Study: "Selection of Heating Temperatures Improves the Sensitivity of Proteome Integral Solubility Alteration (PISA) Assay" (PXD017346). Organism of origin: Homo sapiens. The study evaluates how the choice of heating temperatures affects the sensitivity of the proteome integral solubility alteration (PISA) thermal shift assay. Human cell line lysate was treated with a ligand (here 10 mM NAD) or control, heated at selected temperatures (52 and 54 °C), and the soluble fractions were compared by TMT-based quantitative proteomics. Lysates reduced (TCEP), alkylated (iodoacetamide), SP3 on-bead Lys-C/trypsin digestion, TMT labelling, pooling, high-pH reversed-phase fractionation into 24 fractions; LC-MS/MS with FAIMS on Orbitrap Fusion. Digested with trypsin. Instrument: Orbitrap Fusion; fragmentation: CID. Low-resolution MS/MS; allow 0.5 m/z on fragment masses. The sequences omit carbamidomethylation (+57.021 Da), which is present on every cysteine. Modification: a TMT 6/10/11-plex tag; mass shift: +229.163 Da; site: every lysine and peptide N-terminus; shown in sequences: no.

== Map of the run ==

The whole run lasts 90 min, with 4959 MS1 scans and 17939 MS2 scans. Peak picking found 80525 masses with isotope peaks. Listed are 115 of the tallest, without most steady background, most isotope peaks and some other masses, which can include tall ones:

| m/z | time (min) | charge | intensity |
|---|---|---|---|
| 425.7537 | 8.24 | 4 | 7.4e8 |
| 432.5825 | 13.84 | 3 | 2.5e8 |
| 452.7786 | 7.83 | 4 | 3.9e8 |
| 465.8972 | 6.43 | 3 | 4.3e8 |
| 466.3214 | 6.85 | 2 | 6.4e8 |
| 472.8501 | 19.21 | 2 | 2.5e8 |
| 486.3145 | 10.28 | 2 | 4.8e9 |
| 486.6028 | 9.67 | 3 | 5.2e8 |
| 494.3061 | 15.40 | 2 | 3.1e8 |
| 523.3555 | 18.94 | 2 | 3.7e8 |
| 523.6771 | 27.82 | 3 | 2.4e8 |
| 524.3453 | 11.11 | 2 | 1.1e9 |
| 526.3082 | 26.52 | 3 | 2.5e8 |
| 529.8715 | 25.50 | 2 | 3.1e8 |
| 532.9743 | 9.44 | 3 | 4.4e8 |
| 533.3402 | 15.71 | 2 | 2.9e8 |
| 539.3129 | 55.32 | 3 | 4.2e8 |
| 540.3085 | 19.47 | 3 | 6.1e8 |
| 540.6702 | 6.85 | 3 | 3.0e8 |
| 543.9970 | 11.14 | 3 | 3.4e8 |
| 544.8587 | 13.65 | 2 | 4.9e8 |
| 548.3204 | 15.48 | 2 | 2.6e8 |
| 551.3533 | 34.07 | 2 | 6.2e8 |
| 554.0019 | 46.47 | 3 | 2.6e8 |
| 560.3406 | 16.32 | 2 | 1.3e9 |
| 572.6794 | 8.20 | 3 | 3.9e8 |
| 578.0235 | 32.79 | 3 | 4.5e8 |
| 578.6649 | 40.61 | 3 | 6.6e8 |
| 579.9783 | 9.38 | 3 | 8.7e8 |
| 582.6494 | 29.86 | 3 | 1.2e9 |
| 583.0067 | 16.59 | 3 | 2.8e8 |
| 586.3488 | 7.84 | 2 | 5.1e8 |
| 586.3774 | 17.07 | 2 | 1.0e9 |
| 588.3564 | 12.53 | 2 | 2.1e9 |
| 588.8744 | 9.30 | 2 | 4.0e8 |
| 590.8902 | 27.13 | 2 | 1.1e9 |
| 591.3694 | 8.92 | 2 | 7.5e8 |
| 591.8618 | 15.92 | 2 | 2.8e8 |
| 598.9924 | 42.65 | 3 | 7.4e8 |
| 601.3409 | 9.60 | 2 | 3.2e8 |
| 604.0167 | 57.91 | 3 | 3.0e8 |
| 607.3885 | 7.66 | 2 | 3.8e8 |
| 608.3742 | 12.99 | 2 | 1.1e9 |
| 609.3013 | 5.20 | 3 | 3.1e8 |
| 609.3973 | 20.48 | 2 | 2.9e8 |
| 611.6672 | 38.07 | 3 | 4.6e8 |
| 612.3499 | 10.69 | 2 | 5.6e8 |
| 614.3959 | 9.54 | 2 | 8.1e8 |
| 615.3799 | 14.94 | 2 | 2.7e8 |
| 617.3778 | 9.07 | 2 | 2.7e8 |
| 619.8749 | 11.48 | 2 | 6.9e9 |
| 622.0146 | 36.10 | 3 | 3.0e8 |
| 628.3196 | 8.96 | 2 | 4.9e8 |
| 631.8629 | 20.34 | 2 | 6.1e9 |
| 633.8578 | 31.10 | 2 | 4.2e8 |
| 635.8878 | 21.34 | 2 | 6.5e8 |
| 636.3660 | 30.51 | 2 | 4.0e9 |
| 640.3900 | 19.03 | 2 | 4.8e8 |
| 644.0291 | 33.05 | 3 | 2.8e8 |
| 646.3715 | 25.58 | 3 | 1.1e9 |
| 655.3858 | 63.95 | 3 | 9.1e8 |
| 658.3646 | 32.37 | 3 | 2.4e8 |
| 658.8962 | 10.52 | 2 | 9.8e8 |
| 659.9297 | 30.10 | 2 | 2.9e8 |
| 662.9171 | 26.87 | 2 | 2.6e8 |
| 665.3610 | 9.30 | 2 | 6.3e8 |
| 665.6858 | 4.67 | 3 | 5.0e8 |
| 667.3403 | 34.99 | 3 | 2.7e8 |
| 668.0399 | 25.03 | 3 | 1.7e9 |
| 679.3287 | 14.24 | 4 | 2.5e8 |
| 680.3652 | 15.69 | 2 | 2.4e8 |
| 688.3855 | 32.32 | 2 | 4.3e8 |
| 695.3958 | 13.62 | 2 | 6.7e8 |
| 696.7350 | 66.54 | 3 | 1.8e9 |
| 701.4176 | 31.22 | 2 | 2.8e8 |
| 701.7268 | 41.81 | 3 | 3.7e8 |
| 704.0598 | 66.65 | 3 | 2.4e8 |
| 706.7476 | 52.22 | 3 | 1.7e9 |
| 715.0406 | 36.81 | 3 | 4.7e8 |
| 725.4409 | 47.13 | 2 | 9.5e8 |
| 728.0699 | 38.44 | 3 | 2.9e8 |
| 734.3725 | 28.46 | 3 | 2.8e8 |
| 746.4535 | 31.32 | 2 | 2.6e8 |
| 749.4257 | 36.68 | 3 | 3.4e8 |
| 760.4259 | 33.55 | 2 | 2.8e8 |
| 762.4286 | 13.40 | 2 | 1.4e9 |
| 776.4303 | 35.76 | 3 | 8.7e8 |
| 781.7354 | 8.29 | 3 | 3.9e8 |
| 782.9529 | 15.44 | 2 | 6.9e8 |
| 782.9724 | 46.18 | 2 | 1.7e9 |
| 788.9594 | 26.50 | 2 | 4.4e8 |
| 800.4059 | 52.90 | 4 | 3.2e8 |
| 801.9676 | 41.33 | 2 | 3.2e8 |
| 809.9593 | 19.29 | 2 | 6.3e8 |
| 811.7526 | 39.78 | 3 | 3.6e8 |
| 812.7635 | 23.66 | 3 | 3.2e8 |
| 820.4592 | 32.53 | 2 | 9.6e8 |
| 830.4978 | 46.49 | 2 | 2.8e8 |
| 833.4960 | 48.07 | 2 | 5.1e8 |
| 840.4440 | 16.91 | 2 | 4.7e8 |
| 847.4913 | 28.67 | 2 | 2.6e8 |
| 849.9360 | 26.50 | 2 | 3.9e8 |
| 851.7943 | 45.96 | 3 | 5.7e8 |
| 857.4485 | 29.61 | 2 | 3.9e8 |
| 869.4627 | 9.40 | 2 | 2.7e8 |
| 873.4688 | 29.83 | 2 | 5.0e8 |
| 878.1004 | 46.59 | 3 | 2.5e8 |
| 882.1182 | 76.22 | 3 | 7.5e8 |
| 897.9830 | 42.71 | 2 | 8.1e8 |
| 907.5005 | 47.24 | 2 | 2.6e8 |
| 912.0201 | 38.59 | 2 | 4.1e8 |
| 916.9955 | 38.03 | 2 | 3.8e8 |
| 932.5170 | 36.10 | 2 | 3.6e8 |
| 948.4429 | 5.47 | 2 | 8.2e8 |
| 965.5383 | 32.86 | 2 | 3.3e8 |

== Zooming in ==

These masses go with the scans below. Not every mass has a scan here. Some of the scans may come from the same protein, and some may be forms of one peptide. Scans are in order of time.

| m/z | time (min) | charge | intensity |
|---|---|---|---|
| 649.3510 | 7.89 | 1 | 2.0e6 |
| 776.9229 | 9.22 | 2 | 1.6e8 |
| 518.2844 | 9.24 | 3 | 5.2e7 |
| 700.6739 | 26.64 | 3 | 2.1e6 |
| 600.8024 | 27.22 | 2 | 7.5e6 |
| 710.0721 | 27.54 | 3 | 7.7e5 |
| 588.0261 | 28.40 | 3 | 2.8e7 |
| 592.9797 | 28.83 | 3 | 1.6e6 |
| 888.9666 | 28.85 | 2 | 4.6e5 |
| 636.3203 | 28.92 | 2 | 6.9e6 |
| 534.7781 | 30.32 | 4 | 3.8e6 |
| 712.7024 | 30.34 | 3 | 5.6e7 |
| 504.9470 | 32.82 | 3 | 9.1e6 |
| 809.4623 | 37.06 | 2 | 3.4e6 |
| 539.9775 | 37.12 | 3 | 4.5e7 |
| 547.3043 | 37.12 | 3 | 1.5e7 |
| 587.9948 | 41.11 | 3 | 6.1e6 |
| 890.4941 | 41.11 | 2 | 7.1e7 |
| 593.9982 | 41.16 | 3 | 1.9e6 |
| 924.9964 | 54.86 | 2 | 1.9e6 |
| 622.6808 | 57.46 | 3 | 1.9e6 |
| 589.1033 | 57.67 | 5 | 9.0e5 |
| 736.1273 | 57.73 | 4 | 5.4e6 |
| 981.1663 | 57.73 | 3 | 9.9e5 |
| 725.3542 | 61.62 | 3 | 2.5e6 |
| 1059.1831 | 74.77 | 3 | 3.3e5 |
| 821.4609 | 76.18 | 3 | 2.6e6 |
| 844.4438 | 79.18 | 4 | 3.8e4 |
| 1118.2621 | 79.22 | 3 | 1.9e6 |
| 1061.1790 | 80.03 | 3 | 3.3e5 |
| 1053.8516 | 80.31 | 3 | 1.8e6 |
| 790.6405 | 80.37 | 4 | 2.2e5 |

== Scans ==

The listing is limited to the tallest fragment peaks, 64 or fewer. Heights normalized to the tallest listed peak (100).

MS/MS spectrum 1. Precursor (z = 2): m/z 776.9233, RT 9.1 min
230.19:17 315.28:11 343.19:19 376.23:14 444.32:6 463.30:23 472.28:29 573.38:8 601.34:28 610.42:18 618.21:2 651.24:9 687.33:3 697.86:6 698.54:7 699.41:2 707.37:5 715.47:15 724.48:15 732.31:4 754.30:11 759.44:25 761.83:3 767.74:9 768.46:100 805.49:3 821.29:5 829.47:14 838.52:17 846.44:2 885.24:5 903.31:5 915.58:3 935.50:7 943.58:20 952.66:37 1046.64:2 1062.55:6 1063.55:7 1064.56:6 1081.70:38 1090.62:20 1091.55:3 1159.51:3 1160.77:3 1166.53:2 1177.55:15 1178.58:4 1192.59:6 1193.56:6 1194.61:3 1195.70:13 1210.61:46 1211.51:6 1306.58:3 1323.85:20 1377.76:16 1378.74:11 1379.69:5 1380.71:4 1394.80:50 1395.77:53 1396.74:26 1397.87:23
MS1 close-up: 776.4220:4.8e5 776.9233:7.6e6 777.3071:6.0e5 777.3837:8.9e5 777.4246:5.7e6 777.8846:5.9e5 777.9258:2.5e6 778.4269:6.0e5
Best candidate: IEENNNFSK
Estimated confidence: 0.90
Could also be: LEENNNFSK [0.10]
The I/L forms fit the peaks equally well.
Peak labels, taking the likeliest candidate: 315.28 = a1, 343.19 = b1, 376.23 = y1, 444.32 = a2, 463.30 = y2, 472.28 = b2, 573.38 = a3, 601.34 = b3, 610.42 = y3, 698.54 = b4-NH3, 699.41 = b4-NH3 iso1, 707.37 = y4-NH3, 715.47 = b4, 724.48 = y4, 767.74 = precursor-H2O++, 829.47 = b5, 838.52 = y5, 915.58 = a6, 935.50 = y6-NH3, 943.58 = b6, 952.66 = y6, 1062.55 = a7, 1063.55 = y7-H2O, 1081.70 = y7, 1090.62 = b7, 1091.55 = b7 iso1, 1159.51 = b8-H2O, 1177.55 = b8, 1178.58 = b8 iso1, 1192.59 = y8-H2O, 1210.61 = y8, 1211.51 = y8 iso1

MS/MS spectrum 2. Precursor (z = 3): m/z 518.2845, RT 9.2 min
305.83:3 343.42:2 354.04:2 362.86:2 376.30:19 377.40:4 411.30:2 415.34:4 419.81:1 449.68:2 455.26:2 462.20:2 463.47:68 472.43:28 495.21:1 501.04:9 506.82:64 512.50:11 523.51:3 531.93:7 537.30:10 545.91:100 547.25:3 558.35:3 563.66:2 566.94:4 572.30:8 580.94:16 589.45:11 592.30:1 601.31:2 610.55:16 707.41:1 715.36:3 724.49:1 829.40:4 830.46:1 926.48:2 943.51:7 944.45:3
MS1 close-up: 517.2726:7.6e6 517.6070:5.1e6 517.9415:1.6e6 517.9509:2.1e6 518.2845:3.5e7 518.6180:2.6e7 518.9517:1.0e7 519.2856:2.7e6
Same neutral mass as scan 1, at another charge and at about the same time. Shared peaks include that scan's b4, b5, b6, y1, y2, y3 and y4.
Best candidate: IEENNNFSK
Estimated confidence: 0.90
Could also be: LEENNNFSK [0.10]
The I/L forms fit the peaks equally well.
Peak labels, taking the likeliest candidate: 305.83 = y3++, 362.86 = y4++, 376.30 = y1, 377.40 = y1 iso1, 415.34 = b5++, 463.47 = y2, 472.43 = b2 or b6++, 512.50 = precursor-H2O+++, 545.91 = b7++, 589.45 = b8++, 610.55 = y3, 715.36 = b4, 724.49 = y4, 829.40 = b5, 830.46 = b5 iso1, 943.51 = b6, 944.45 = b6 iso1

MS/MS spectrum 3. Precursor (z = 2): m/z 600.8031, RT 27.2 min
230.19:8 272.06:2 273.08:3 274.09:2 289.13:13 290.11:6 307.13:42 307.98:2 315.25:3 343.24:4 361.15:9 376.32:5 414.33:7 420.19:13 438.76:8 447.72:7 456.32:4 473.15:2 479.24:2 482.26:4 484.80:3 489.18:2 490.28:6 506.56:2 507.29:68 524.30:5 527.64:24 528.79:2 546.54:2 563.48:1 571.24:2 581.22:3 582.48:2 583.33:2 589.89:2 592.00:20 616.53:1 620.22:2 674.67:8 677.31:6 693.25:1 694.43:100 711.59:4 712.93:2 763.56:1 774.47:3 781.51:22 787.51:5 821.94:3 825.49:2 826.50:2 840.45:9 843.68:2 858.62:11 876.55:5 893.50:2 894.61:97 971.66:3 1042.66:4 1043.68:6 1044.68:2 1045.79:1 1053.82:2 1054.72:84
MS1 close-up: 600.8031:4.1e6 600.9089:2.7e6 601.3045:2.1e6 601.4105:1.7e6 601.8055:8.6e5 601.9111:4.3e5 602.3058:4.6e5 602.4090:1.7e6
Best candidate: MYGISLCQ
Estimated confidence: 0.99
Peak labels: 289.13 = y2-H2O, 307.13 = y2, 361.15 = b1, 420.19 = y3, 489.18 = y4-H2O, 490.28 = y4-NH3, 507.29 = y4, 524.30 = b2, 581.22 = b3, 592.00 = precursor-H2O++, 677.31 = y6, 694.43 = b4, 781.51 = b5, 840.45 = y7, 876.55 = b6-H2O, 894.61 = b6, 1054.72 = b7

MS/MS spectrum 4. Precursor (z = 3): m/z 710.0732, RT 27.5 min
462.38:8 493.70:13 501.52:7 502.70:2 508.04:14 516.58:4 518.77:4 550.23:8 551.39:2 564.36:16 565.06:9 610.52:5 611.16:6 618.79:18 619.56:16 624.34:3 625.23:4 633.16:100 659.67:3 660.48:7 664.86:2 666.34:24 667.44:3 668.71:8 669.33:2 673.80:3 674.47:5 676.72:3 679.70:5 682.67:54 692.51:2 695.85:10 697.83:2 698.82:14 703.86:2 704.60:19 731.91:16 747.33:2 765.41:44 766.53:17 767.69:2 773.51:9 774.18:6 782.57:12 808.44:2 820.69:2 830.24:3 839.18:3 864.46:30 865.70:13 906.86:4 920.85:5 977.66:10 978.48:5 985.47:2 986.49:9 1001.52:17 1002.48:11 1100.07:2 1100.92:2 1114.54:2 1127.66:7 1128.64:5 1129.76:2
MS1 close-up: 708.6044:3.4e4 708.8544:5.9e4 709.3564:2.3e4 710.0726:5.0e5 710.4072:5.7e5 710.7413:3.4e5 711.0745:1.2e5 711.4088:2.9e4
Best candidate: RQLLNCLHVVTLYNR
Estimated confidence: 0.99
Peak labels: 508.04 = b6++, 564.36 = b7++, 633.16 = b8++, 666.34 = y5, 667.44 = y5 iso1, 682.67 = b9++, 731.91 = b10++, 765.41 = y6, 766.53 = y6 iso1, 773.51 = b11-H2O++, 782.57 = b11++, 864.46 = y7, 977.66 = b14++, 1001.52 = y8, 1002.48 = y8 iso1, 1114.54 = y9, 1127.66 = b7, 1128.64 = b7 iso1

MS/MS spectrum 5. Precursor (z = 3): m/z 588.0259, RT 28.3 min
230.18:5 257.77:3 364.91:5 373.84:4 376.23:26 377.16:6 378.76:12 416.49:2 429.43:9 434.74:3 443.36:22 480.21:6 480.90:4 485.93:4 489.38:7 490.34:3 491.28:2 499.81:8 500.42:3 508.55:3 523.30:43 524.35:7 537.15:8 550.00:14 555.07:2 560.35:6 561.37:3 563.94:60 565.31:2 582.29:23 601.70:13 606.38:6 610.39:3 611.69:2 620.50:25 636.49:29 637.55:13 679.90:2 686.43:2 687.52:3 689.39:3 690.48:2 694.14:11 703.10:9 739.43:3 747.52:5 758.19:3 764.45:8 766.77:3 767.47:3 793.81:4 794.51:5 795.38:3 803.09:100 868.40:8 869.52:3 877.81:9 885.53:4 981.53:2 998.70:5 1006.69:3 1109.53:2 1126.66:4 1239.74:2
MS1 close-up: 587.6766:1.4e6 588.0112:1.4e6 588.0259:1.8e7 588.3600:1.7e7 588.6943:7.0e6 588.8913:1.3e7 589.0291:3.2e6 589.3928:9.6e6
Best candidate: QRLEELQLFK
Estimated confidence: 0.99
Peak labels: 257.77 = b2++, 376.23 = y1, 377.16 = y1 iso1, 378.76 = b4++, 443.36 = b5++, 499.81 = b6++, 523.30 = y2, 524.35 = y2 iso1, 563.94 = b7++, 582.29 = precursor-H2O+++, 610.39 = b3-NH3, 620.50 = b8++, 636.49 = y3, 637.55 = y3 iso1, 694.14 = b9++ or y9-H2O++, 703.10 = y9++, 739.43 = b4-NH3, 747.52 = y4-NH3, 764.45 = y4, 868.40 = b5-NH3, 869.52 = b5-NH3 iso1, 885.53 = b5, 981.53 = b6-NH3, 998.70 = b6, 1006.69 = y6, 1126.66 = b7, 1239.74 = b8

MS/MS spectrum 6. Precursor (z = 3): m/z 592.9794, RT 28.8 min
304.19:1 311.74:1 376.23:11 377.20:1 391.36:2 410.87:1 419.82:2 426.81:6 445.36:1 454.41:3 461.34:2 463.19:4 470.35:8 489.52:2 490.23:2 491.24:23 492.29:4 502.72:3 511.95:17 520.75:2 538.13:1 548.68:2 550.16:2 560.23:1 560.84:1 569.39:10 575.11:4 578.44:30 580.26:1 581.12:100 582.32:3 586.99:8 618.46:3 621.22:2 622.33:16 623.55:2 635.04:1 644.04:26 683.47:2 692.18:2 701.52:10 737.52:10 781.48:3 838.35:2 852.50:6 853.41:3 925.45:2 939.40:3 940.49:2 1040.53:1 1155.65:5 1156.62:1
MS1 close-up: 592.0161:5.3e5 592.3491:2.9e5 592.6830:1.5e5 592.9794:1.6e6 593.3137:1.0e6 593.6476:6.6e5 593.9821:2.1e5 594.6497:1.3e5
Best candidate: LFQYASTDMDK
Estimated confidence: 0.99
Peak labels: 376.23 = y1, 377.20 = y1 iso1, 419.82 = y5++, 426.81 = b5++, 454.41 = y6-H2O++, 463.19 = y6++, 470.35 = b6++, 491.24 = y2, 492.29 = y2 iso1, 511.95 = b7-H2O++, 520.75 = b7++, 569.39 = b8-H2O++, 578.44 = b8++, 618.46 = b3, 622.33 = y3, 644.04 = b9++, 701.52 = b10++, 737.52 = y4, 781.48 = b4, 838.35 = y5, 852.50 = b5, 853.41 = b5 iso1, 925.45 = y6, 939.40 = b6, 940.49 = b6 iso1, 1155.65 = b8, 1156.62 = b8 iso1

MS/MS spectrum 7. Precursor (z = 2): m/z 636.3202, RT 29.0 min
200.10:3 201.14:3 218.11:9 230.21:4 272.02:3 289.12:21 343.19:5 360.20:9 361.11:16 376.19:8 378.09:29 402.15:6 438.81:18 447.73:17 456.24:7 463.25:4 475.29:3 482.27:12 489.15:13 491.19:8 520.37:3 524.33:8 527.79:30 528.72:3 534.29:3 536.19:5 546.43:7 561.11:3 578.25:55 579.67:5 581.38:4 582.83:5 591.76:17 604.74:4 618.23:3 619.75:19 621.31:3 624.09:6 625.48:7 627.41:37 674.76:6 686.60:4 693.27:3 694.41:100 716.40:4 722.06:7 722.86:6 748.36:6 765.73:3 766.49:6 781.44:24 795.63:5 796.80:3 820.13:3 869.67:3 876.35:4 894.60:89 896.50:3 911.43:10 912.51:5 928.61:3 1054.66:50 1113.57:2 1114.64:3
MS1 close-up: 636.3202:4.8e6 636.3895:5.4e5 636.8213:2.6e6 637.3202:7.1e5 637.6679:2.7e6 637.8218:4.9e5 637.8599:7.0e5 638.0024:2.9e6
Against scan 3, this peptide measures about 71.03 Da heavier. Shared peaks include that scan's b2, b3, b4, b5, b6 and b7. Shifted by that mass: scan 3's y2 to 378.09 (y3 here), y3 to 491.19 (y4 here), y4 to 578.25 (y5 here), y6 to 748.36 (y7 here), y7 to 911.43 (y8 here).
Best candidate: MYGISLCQA
Estimated confidence: 0.99
Peak labels: 200.10 = y2-H2O, 218.11 = y2, 360.20 = y3-H2O, 361.11 = y3-NH3 or b1, 378.09 = y3, 491.19 = y4, 524.33 = b2, 578.25 = y5, 581.38 = b3, 627.41 = precursor-H2O++, 694.41 = b4, 748.36 = y7, 781.44 = b5, 894.60 = b6, 911.43 = y8, 912.51 = y8 iso1, 1054.66 = b7

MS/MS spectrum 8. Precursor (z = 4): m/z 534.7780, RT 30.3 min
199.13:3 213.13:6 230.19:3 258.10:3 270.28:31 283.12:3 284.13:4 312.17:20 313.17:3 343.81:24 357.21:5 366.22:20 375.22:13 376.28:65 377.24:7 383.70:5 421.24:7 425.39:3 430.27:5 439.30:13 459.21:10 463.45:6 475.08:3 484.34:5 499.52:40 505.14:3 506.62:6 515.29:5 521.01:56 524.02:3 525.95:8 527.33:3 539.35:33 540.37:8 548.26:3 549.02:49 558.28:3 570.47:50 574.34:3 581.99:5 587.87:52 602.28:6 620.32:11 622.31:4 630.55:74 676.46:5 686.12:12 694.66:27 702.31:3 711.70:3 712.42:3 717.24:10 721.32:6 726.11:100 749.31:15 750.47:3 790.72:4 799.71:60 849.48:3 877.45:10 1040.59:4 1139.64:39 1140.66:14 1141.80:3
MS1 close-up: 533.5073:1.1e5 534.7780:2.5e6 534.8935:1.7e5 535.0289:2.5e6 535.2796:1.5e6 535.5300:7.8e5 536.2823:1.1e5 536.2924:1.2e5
Best candidate: ESSSEQYVPDVFYK
Estimated confidence: 0.99
Peak labels: 270.28 = y2++, 343.81 = y3++, 375.22 = b5++, 376.28 = y1, 377.24 = y1 iso1, 439.30 = b6++, 499.52 = y6++, 515.29 = b3-H2O, 521.01 = b7++, 539.35 = y2, 540.37 = y2 iso1, 549.02 = y7++, 570.47 = b8++, 602.28 = b4-H2O, 620.32 = b4, 630.55 = y8++, 676.46 = b10++, 694.66 = y9++, 721.32 = a5, 726.11 = b11++, 749.31 = b5, 750.47 = b5 iso1, 799.71 = b12++, 877.45 = b6, 1040.59 = b7, 1139.64 = b8, 1140.66 = b8 iso1

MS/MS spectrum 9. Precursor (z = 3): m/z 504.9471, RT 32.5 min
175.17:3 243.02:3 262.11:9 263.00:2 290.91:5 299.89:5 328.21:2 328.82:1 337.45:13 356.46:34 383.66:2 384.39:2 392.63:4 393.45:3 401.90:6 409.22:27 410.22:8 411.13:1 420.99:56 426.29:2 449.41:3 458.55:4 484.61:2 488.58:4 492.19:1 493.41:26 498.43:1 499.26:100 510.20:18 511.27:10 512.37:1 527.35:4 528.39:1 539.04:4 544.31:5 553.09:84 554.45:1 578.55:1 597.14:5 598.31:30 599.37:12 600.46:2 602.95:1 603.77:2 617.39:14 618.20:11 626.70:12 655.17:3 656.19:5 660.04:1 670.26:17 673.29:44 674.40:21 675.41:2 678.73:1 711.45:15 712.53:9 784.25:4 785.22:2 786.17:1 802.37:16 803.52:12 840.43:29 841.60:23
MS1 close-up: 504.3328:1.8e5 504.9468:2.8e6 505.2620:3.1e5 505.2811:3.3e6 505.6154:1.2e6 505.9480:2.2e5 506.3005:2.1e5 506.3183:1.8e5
Best candidate: PVTALEYTFSR
Estimated confidence: 0.99
Peak labels: 175.17 = y1, 262.11 = y2, 328.21 = y5-H2O++, 337.45 = y5++, 356.46 = b5++, 392.63 = y6-H2O++, 409.22 = y3, 410.22 = y3 iso1, 420.99 = b6++, 426.29 = b2, 493.41 = b7-H2O++, 510.20 = y4, 527.35 = b3, 528.39 = b3 iso1, 553.09 = b8++, 598.31 = b4, 599.37 = b4 iso1, 617.39 = b9-H2O++, 626.70 = b9++, 670.26 = b10++, 673.29 = y5, 674.40 = y5 iso1, 711.45 = b5, 712.53 = b5 iso1, 802.37 = y6, 840.43 = b6

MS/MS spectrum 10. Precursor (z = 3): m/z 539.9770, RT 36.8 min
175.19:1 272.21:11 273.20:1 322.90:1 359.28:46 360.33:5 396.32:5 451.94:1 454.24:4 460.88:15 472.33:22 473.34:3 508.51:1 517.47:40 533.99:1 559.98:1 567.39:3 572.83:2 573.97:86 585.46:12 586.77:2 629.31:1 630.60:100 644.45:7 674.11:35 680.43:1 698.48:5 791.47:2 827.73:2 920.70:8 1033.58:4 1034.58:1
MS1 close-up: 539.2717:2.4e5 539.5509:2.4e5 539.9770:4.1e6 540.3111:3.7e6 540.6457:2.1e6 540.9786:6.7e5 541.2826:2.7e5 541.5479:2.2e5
Best candidate: ASGQAFELILSPR
Estimated confidence: 0.99
Peak labels: 175.19 = y1, 272.21 = y2, 359.28 = y3, 396.32 = b6++, 454.24 = y4-H2O, 460.88 = b7++, 472.33 = y4, 473.34 = y4 iso1, 517.47 = b8++, 567.39 = y5-H2O, 573.97 = b9++, 585.46 = y5, 630.60 = b10++, 644.45 = b5, 674.11 = b11++, 698.48 = y6, 791.47 = b6, 827.73 = y7, 920.70 = b7, 1033.58 = b8, 1034.58 = b8 iso1

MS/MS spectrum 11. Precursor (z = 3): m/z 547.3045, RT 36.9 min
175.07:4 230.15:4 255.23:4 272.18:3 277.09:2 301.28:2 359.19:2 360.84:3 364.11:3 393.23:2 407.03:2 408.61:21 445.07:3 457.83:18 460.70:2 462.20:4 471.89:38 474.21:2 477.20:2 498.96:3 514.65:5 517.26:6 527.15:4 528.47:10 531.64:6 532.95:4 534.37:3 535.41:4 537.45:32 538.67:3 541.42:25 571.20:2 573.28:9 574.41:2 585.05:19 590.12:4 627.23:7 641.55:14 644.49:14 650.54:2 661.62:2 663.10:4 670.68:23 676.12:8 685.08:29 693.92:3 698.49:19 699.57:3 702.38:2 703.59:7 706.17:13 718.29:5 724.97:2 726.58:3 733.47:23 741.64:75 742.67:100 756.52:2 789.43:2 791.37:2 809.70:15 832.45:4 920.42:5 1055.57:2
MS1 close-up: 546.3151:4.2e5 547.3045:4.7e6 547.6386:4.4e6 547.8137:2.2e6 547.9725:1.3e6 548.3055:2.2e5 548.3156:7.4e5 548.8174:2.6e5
Against scan 10, this peptide measures about 21.98 Da heavier. Shared peaks include scan 10's b5, b6, y1, y2, y3 and y6. Moved by the same mass, divided by the ion's charge: that scan's b7++ to 471.89, b8 to 1055.57, b8++ to 528.47, b9++ to 585.05, b10++ to 641.55.
Best candidate: ASGQAFELILSPR, carrying a sodium ion in place of a proton (+21.982 Da) at an undetermined site
Estimated confidence: 0.90
Peak labels: 175.07 = y1, 272.18 = y2, 301.28 = b1, 359.19 = y3, 471.89 = b7++, 498.96 = y8++, 528.47 = b8++, 534.37 = y9++, 541.42 = precursor-H2O+++, 573.28 = b4, 574.41 = b4 iso1, 585.05 = b9++, 641.55 = b10++, 644.49 = b5, 670.68 = y12++, 685.08 = b11++, 698.49 = y6, 699.57 = y6 iso1, 733.47 = b12++, 791.37 = b6, 1055.57 = b8

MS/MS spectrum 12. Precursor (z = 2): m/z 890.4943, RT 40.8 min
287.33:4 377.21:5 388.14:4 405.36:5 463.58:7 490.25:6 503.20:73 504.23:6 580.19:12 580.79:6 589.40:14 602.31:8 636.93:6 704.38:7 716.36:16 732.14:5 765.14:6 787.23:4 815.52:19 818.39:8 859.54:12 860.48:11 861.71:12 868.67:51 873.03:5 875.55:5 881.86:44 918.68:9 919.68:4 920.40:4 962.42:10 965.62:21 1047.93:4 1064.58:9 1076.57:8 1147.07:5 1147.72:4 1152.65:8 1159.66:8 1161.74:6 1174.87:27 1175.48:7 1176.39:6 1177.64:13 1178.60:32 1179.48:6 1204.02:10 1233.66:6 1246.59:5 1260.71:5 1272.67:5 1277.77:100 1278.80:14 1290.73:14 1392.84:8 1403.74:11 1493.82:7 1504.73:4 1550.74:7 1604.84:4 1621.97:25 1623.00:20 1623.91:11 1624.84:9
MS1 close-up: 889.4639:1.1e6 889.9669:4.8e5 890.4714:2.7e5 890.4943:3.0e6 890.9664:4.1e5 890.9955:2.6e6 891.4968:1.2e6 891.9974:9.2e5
Best candidate: GTDVNVFNTILTTR
Estimated confidence: 0.99
Peak labels: 287.33 = b1, 377.21 = y3, 388.14 = b2, 490.25 = y4, 503.20 = b3, 504.23 = b3 iso1, 602.31 = b4, 704.38 = y6, 716.36 = b5, 815.52 = b6, 818.39 = y7, 881.86 = precursor-H2O++, 962.42 = b7, 965.62 = y8, 1064.58 = y9, 1076.57 = b8, 1159.66 = b9-H2O, 1161.74 = y10-NH3, 1177.64 = b9, 1178.60 = y10, 1179.48 = y10 iso1, 1260.71 = y11-NH3, 1272.67 = b10-H2O, 1277.77 = y11, 1278.80 = y11 iso1, 1290.73 = b10, 1392.84 = y12, 1403.74 = b11, 1493.82 = y13, 1504.73 = b12

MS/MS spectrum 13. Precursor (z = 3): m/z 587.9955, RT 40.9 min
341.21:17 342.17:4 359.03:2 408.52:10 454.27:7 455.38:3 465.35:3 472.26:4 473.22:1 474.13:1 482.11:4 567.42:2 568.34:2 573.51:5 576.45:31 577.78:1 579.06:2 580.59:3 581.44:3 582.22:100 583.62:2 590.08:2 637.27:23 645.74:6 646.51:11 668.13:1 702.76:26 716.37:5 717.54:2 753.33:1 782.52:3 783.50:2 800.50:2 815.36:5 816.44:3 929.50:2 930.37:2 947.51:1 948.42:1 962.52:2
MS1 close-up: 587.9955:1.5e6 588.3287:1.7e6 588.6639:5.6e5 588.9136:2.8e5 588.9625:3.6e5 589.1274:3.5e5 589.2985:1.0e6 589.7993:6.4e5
Best candidate: GTDVNVFNTILTT(-18.01)R
Estimated confidence: 0.25
Could also be: GTDVNVFNTILT(-18.01)TR [0.15]; none of these [0.60]
The peaks do not settle the modification site.
Peak labels, taking the likeliest candidate: 341.21 = y3-H2O, 408.52 = b6++, 454.27 = y4-H2O, 455.38 = y4-H2O iso1, 465.35 = y8-H2O++, 472.26 = y4, 473.22 = y4 iso1, 567.42 = y5-H2O, 582.22 = precursor-H2O+++, 637.27 = b10-H2O++ or b10-NH3++, 645.74 = b10++, 702.76 = b11++, 716.37 = b5, 717.54 = b5 iso1, 782.52 = y7-H2O, 783.50 = y7-H2O iso1, 800.50 = y7, 815.36 = b6, 816.44 = b6 iso1, 929.50 = y8-H2O, 947.51 = y8, 962.52 = b7

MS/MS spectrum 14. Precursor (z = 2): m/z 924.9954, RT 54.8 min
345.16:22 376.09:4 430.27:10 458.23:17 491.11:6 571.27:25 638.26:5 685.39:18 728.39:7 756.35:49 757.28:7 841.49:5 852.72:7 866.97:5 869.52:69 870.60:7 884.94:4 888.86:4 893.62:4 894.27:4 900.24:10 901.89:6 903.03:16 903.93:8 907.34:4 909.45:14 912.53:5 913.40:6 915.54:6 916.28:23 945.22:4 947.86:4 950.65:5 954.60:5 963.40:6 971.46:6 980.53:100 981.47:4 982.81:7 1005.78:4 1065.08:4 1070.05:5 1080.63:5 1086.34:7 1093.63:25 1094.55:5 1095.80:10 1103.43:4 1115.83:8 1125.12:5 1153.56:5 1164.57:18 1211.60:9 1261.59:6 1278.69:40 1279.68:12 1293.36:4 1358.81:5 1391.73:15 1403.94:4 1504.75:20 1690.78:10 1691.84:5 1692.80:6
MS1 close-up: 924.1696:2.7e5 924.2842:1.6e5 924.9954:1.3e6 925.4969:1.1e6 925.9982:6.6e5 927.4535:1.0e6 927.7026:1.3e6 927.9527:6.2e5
Best candidate: DLLNALPNMFTNTR
Estimated confidence: 0.99
Peak labels: 345.16 = b1, 430.27 = a2, 458.23 = b2, 571.27 = b3, 638.26 = y5, 685.39 = b4, 728.39 = a5, 756.35 = b5, 757.28 = b5 iso1, 841.49 = a6, 869.52 = b6, 870.60 = b6 iso1, 916.28 = precursor-H2O++, 963.40 = y8-NH3, 980.53 = y8, 981.47 = y8 iso1, 1080.63 = b8, 1093.63 = y9, 1094.55 = y9 iso1, 1164.57 = y10, 1211.60 = b9, 1261.59 = y11-NH3, 1278.69 = y11, 1279.68 = y11 iso1, 1358.81 = b10, 1391.73 = y12, 1504.75 = y13

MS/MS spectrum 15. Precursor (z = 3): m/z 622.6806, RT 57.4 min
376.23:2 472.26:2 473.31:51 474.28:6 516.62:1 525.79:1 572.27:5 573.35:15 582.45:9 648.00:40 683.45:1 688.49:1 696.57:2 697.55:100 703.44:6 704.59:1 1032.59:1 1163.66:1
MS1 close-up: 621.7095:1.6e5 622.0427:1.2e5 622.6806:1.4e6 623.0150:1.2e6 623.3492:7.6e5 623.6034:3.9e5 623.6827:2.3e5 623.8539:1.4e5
Best candidate: TIDSWMSIMVPK
Estimated confidence: 0.90
Peak labels: 376.23 = y1, 473.31 = y2, 474.28 = y2 iso1, 572.27 = y3, 573.35 = b8-H2O++, 582.45 = b8++, 648.00 = b9++, 697.55 = b10++, 703.44 = y4, 704.59 = y4 iso1, 1163.66 = b8

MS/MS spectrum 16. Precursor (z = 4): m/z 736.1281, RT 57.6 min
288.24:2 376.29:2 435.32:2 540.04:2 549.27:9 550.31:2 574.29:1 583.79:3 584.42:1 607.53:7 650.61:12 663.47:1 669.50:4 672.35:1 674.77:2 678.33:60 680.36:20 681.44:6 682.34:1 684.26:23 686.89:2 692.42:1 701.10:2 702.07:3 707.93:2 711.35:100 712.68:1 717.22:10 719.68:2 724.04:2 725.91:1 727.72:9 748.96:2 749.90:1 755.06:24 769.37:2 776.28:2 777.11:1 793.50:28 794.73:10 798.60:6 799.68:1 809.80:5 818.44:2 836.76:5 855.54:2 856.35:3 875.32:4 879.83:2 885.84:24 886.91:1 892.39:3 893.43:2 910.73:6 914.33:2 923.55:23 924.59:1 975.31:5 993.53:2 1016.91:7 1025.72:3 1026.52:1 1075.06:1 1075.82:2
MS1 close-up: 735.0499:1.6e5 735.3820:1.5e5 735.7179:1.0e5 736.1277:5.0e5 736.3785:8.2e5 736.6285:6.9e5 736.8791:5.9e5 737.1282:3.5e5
Best candidate: VGATHIVTGHNADDMAETVLMNFLR
Estimated confidence: 0.99
Peak labels: 549.27 = y4, 550.31 = y4 iso1, 650.61 = b17+++, 680.36 = y5, 681.44 = y5 iso1, 684.26 = b18+++, 711.35 = y12-H2O++ or b19-H2O+++, 717.22 = b19+++, 755.06 = b20+++, 793.50 = y6, 885.84 = b23+++, 892.39 = y7, 893.43 = y7 iso1, 910.73 = b16++, 923.55 = b24+++, 1025.72 = b18++

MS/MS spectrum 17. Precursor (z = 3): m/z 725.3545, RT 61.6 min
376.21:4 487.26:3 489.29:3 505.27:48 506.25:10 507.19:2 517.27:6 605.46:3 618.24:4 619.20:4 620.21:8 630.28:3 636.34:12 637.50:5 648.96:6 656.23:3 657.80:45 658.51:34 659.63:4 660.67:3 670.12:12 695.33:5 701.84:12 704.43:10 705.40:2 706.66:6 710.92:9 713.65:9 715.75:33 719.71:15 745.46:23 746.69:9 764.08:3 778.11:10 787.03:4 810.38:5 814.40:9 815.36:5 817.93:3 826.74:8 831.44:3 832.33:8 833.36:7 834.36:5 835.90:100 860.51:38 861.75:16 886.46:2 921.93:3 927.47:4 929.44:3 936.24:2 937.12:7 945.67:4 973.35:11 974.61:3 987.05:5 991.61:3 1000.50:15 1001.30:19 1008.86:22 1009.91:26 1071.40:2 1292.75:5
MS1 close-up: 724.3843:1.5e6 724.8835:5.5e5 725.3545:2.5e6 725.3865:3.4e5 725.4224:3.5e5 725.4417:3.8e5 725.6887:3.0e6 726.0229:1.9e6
Best candidate: SSLLDDLLTESEDMAQR, carrying a sodium ion in place of a proton (+21.982 Da) at an undetermined site
Estimated confidence: 0.90
Peak labels: 376.21 = a2, 489.29 = a3, 505.27 = y4, 506.25 = y4 iso1, 517.27 = b3, 620.21 = y5, 630.28 = b4, 657.80 = y11++, 670.12 = b10++, 704.43 = b11-H2O++, 713.65 = b11++, 715.75 = y12++, 719.71 = precursor-H2O+++, 745.46 = b5, 778.11 = b12++, 835.90 = b13++, 860.51 = b6, 929.44 = y16++, 973.35 = b7, 1000.50 = b16++

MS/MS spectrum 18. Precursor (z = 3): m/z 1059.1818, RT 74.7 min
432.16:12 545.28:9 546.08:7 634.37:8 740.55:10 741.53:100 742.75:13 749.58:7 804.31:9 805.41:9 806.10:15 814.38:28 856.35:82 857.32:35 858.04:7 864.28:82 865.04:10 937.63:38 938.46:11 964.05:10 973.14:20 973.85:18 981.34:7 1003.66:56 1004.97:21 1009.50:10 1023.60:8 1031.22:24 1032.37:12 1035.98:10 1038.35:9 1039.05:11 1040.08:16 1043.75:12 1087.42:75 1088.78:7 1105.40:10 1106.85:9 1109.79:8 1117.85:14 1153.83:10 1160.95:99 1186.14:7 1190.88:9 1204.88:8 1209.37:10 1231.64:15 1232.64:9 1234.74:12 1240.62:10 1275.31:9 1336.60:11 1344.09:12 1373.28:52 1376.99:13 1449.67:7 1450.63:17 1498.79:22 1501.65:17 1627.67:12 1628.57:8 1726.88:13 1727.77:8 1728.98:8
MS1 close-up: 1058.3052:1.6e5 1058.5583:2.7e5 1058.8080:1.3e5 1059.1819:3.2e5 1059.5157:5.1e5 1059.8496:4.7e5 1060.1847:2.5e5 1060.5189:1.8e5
Best candidate: TVGM(+15.99)VAGDEETYEVFADLFDPVIQER
Estimated confidence: 0.99
Peak labels: 432.16 = y3, 545.28 = y4, 634.37 = b4, 741.53 = y6, 814.38 = b13++, 856.35 = y7, 857.32 = y7 iso1, 864.28 = b14++, 937.63 = b15++, 964.05 = b16-H2O++, 973.14 = b16++, 1003.66 = y8, 1035.98 = y17++, 1087.42 = b18++, 1160.95 = b19++, 1209.37 = b20-H2O++, 1231.64 = y10, 1232.64 = y10 iso1, 1234.74 = b10, 1449.67 = y12, 1498.79 = b12, 1501.65 = b25++, 1627.67 = b13, 1628.57 = b13 iso1, 1726.88 = b14, 1727.77 = b14 iso1

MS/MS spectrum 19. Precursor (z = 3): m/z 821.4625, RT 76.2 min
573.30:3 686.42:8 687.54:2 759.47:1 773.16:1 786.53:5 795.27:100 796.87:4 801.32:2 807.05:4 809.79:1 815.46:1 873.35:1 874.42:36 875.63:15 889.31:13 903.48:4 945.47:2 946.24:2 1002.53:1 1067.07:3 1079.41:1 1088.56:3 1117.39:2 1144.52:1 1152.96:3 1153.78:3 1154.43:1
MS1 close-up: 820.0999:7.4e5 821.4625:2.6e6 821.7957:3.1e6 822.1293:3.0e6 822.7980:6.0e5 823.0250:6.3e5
Best candidate: no confident match

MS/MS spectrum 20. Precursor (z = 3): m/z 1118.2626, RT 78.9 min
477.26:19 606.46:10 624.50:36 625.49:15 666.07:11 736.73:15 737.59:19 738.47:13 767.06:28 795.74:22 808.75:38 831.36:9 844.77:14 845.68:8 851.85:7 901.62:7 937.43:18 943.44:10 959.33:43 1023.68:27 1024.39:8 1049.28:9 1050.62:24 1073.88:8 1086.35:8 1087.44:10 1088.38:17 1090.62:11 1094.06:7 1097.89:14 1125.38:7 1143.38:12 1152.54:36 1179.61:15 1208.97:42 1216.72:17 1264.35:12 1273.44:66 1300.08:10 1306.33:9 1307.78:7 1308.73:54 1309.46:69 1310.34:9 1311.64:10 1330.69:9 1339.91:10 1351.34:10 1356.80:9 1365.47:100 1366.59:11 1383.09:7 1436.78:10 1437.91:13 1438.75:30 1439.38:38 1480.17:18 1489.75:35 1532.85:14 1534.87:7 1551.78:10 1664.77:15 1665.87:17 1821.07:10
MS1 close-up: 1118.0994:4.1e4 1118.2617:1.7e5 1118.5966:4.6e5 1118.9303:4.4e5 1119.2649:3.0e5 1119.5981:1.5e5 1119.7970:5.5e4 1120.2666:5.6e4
Best candidate: TFFILHDINSDGVLDEQELEALFTK
Estimated confidence: 0.99
Peak labels: 477.26 = y2, 606.46 = y3-H2O, 624.50 = y3, 666.07 = b9++, 737.59 = y4, 767.06 = b11++, 795.74 = b12++, 808.75 = y5, 851.85 = b5, 901.62 = b14++, 937.43 = y6, 959.33 = b15++ or y23+++, 1023.68 = b16++, 1050.62 = y7, 1087.44 = b17++, 1125.38 = y18++, 1143.38 = b18-H2O++, 1152.54 = b18++, 1179.61 = y8, 1208.97 = b19++, 1216.72 = b8, 1264.35 = b20-H2O++, 1273.44 = b20++, 1307.78 = y9, 1330.69 = b9, 1365.47 = b22++, 1436.78 = y10, 1438.75 = b23++ or y23++, 1489.75 = b24++, 1532.85 = b11, 1534.87 = y11-NH3, 1551.78 = y11, 1664.77 = y12, 1665.87 = y12 iso1, 1821.07 = y14

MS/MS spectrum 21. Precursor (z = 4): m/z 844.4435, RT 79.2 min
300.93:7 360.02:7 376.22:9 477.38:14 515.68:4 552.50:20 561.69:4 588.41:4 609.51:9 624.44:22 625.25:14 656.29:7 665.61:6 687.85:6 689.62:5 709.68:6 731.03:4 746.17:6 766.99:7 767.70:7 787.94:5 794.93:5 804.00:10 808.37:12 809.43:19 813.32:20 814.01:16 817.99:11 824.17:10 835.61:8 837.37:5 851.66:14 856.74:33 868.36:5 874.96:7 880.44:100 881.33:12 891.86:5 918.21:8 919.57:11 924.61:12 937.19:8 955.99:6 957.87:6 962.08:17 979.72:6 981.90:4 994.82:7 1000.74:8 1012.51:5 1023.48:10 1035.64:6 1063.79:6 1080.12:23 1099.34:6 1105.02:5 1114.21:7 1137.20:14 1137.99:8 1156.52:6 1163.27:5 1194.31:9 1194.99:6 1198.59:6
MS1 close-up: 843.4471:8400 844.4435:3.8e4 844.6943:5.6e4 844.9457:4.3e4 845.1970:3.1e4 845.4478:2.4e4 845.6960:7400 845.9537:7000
Relative to scan 20, this peptide measures about 21.98 Da heavier. The peaks in common include scan 20's b5, b11++, y2, y3 and y5. Shifted by that mass, divided by the ion's charge: that scan's b18++ to 1163.27.
Best candidate: TFFILHDINSDGVLDEQELEALFTK, carrying a sodium ion in place of a proton (+21.982 Da) at an undetermined site
Estimated confidence: 0.90
Peak labels: 376.22 = y1, 477.38 = y2, 552.50 = b7++, 624.44 = y3, 766.99 = b11++, 808.37 = y5, 851.66 = b5, 856.74 = b20+++, 919.57 = y6-H2O, 979.72 = y15++, 1023.48 = b16++ or y16++, 1080.12 = y17++, 1163.27 = b18++, 1194.31 = y19++, 1198.59 = b8-H2O

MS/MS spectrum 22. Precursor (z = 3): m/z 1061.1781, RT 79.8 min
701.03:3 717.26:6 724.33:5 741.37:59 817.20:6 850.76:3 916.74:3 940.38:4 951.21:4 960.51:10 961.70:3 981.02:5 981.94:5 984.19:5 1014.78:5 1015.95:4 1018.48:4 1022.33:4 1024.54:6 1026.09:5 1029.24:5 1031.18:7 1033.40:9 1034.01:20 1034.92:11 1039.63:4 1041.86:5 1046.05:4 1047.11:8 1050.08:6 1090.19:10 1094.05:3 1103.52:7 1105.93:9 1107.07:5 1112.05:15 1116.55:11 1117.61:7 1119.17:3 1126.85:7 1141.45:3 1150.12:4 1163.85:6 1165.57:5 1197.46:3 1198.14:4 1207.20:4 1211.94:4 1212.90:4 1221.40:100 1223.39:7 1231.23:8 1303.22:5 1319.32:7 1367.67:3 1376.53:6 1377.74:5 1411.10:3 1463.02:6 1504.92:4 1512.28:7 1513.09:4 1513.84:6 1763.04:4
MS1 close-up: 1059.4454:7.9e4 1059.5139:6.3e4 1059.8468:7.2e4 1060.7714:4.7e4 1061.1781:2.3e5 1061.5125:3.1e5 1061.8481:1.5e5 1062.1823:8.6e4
Best candidate: TVGMVAGDEETYEVFADLFDPVIQER plus a sodium ion in place of a proton (+21.982 Da), site not determined
Estimated confidence: 0.40
Could also be: none of these [0.60]
Peak labels: 717.26 = b5, 724.33 = y6-NH3, 741.37 = y6, 960.51 = b8, 961.70 = b8 iso1, 1033.40 = b17++, 1047.11 = y17++, 1090.19 = b18++, 1116.55 = y9, 1117.61 = y9 iso1, 1197.46 = y20++, 1221.40 = b20++, 1376.53 = y24++

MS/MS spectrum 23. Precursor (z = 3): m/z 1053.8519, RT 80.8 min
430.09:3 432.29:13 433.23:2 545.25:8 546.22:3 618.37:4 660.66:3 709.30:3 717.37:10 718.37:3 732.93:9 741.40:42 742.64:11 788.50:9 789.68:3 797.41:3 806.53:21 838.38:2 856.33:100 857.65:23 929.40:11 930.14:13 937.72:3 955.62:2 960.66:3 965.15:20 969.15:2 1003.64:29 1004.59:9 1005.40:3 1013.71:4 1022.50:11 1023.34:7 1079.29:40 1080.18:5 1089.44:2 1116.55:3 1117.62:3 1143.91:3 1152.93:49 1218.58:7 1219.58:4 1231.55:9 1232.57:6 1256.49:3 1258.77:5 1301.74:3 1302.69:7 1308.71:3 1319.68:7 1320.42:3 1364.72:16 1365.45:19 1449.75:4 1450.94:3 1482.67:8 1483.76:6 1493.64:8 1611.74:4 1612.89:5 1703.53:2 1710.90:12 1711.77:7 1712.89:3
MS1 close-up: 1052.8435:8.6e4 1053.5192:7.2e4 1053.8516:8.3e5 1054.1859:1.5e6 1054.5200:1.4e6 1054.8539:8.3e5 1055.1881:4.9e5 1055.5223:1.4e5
Against scan 18, this peptide measures about 15.99 Da lighter. The peaks in common include that scan's y3, y4, y6, y7, y8, y10 and y12. Shifted by that mass, divided by the ion's charge: that scan's b4 to 618.37, b10 to 1218.58, b12 to 1482.67, b13 to 1611.74, b13++ to 806.53.
Best candidate: TVGMVAGDEETYEVFADLFDPVIQER
Estimated confidence: 0.99
Peak labels: 430.09 = b2, 432.29 = y3, 433.23 = y3 iso1, 545.25 = y4, 546.22 = y4 iso1, 618.37 = b4, 717.37 = b5, 718.37 = b5 iso1, 741.40 = y6, 788.50 = b6, 789.68 = b6 iso1, 797.41 = b13-H2O++, 806.53 = b13++, 838.38 = y7-H2O, 856.33 = y7, 929.40 = b15++, 960.66 = b8, 965.15 = b16++, 1003.64 = y8, 1004.59 = y8 iso1, 1022.50 = b17++, 1079.29 = b18++, 1089.44 = b9, 1116.55 = y9, 1152.93 = b19++, 1218.58 = b10, 1219.58 = b10 iso1, 1231.55 = y10, 1232.57 = y10 iso1, 1258.77 = b21++, 1301.74 = b11-H2O, 1302.69 = y11, 1319.68 = b11, 1364.72 = b23++, 1365.45 = y24++, 1449.75 = y12, 1450.94 = y12 iso1, 1482.67 = b12, 1483.76 = b12 iso1, 1493.64 = b25++, 1611.74 = b13, 1612.89 = b13 iso1, 1710.90 = b14, 1711.77 = b14 iso1

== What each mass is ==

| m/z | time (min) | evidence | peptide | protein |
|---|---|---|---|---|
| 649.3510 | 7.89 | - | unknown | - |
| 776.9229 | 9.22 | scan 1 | IEENNNFSK | STMN1 (or a close relative) |
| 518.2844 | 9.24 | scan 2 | IEENNNFSK | STMN1 (or a close relative) |
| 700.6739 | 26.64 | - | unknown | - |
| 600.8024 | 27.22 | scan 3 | MYGISLCQ | ANXA1 |
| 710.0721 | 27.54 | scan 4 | RQLLNCLHVVTLYNR | PYGB |
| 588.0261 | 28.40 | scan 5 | QRLEELQLFK | PUS7 |
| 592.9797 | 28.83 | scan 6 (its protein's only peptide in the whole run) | LFQYASTDMDK | MEF2A (or a close relative) (rests on one peptide) |
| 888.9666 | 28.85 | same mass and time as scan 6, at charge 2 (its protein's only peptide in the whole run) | LFQYASTDMDK | MEF2A (or a close relative) (rests on one peptide) |
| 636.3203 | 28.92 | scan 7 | MYGISLCQA | ANXA1 |
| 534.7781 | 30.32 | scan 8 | ESSSEQYVPDVFYK | NPLOC4 |
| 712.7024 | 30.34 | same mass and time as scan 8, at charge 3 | ESSSEQYVPDVFYK | NPLOC4 |
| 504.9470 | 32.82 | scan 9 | PVTALEYTFSR | ATP1B3 |
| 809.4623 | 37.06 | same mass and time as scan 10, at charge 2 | ASGQAFELILSPR | STMN1 |
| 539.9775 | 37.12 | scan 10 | ASGQAFELILSPR | STMN1 |
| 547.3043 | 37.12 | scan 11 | ASGQAFELILSPR and a sodium ion in place of a proton (+21.982 Da), position not fixed by the fragments | STMN1 |
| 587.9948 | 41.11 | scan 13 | GTDVNVFNTILTT(-18.01)R (only a guess) | ANXA1, if the peptide is right |
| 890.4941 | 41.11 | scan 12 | GTDVNVFNTILTTR | ANXA1 |
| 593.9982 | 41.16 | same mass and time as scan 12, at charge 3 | GTDVNVFNTILTTR | ANXA1 |
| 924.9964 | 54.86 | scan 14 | DLLNALPNMFTNTR | SEC24B |
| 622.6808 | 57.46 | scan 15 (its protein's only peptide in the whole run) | TIDSWMSIMVPK | SERPINE2 (rests on one peptide) |
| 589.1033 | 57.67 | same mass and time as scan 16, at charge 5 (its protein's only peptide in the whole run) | VGATHIVTGHNADDMAETVLMNFLR | CTU1 (rests on one peptide) |
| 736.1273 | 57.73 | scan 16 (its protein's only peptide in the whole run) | VGATHIVTGHNADDMAETVLMNFLR | CTU1 (rests on one peptide) |
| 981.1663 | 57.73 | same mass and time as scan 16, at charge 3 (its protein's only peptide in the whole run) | VGATHIVTGHNADDMAETVLMNFLR | CTU1 (rests on one peptide) |
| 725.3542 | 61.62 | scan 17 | SSLLDDLLTESEDMAQR with a sodium ion in place of a proton (+21.982 Da); the site is not settled | DNM1L |
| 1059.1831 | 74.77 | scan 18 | TVGM(+15.99)VAGDEETYEVFADLFDPVIQER | CKMT1A |
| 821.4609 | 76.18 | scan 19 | unknown | - |
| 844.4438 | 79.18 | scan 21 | TFFILHDINSDGVLDEQELEALFTK with a sodium ion in place of a proton (+21.982 Da) (unlocalised) | NUCB1 |
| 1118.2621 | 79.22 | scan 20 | TFFILHDINSDGVLDEQELEALFTK | NUCB1 |
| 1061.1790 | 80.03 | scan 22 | TVGMVAGDEETYEVFADLFDPVIQER, carrying a sodium ion in place of a proton (+21.982 Da) at an undetermined site (only a guess) | CKMT1A, if the peptide is right |
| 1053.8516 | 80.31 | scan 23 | TVGMVAGDEETYEVFADLFDPVIQER | CKMT1A |
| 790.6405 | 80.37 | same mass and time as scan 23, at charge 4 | TVGMVAGDEETYEVFADLFDPVIQER | CKMT1A |

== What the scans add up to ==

- Scans 1, 2, 10 and 11: 2 peptides of Stathmin (STMN1, P16949). These scans cover residues 15-27 and 87-95 of its 149 residues. 1 of the peptides could also come from a close relative.
- Scans 3, 7 and 12: 3 peptides of Annexin A1 (ANXA1, P04083). These scans cover residues 215-228 and 318-326 of its 346 residues. Scan 13 may belong here too.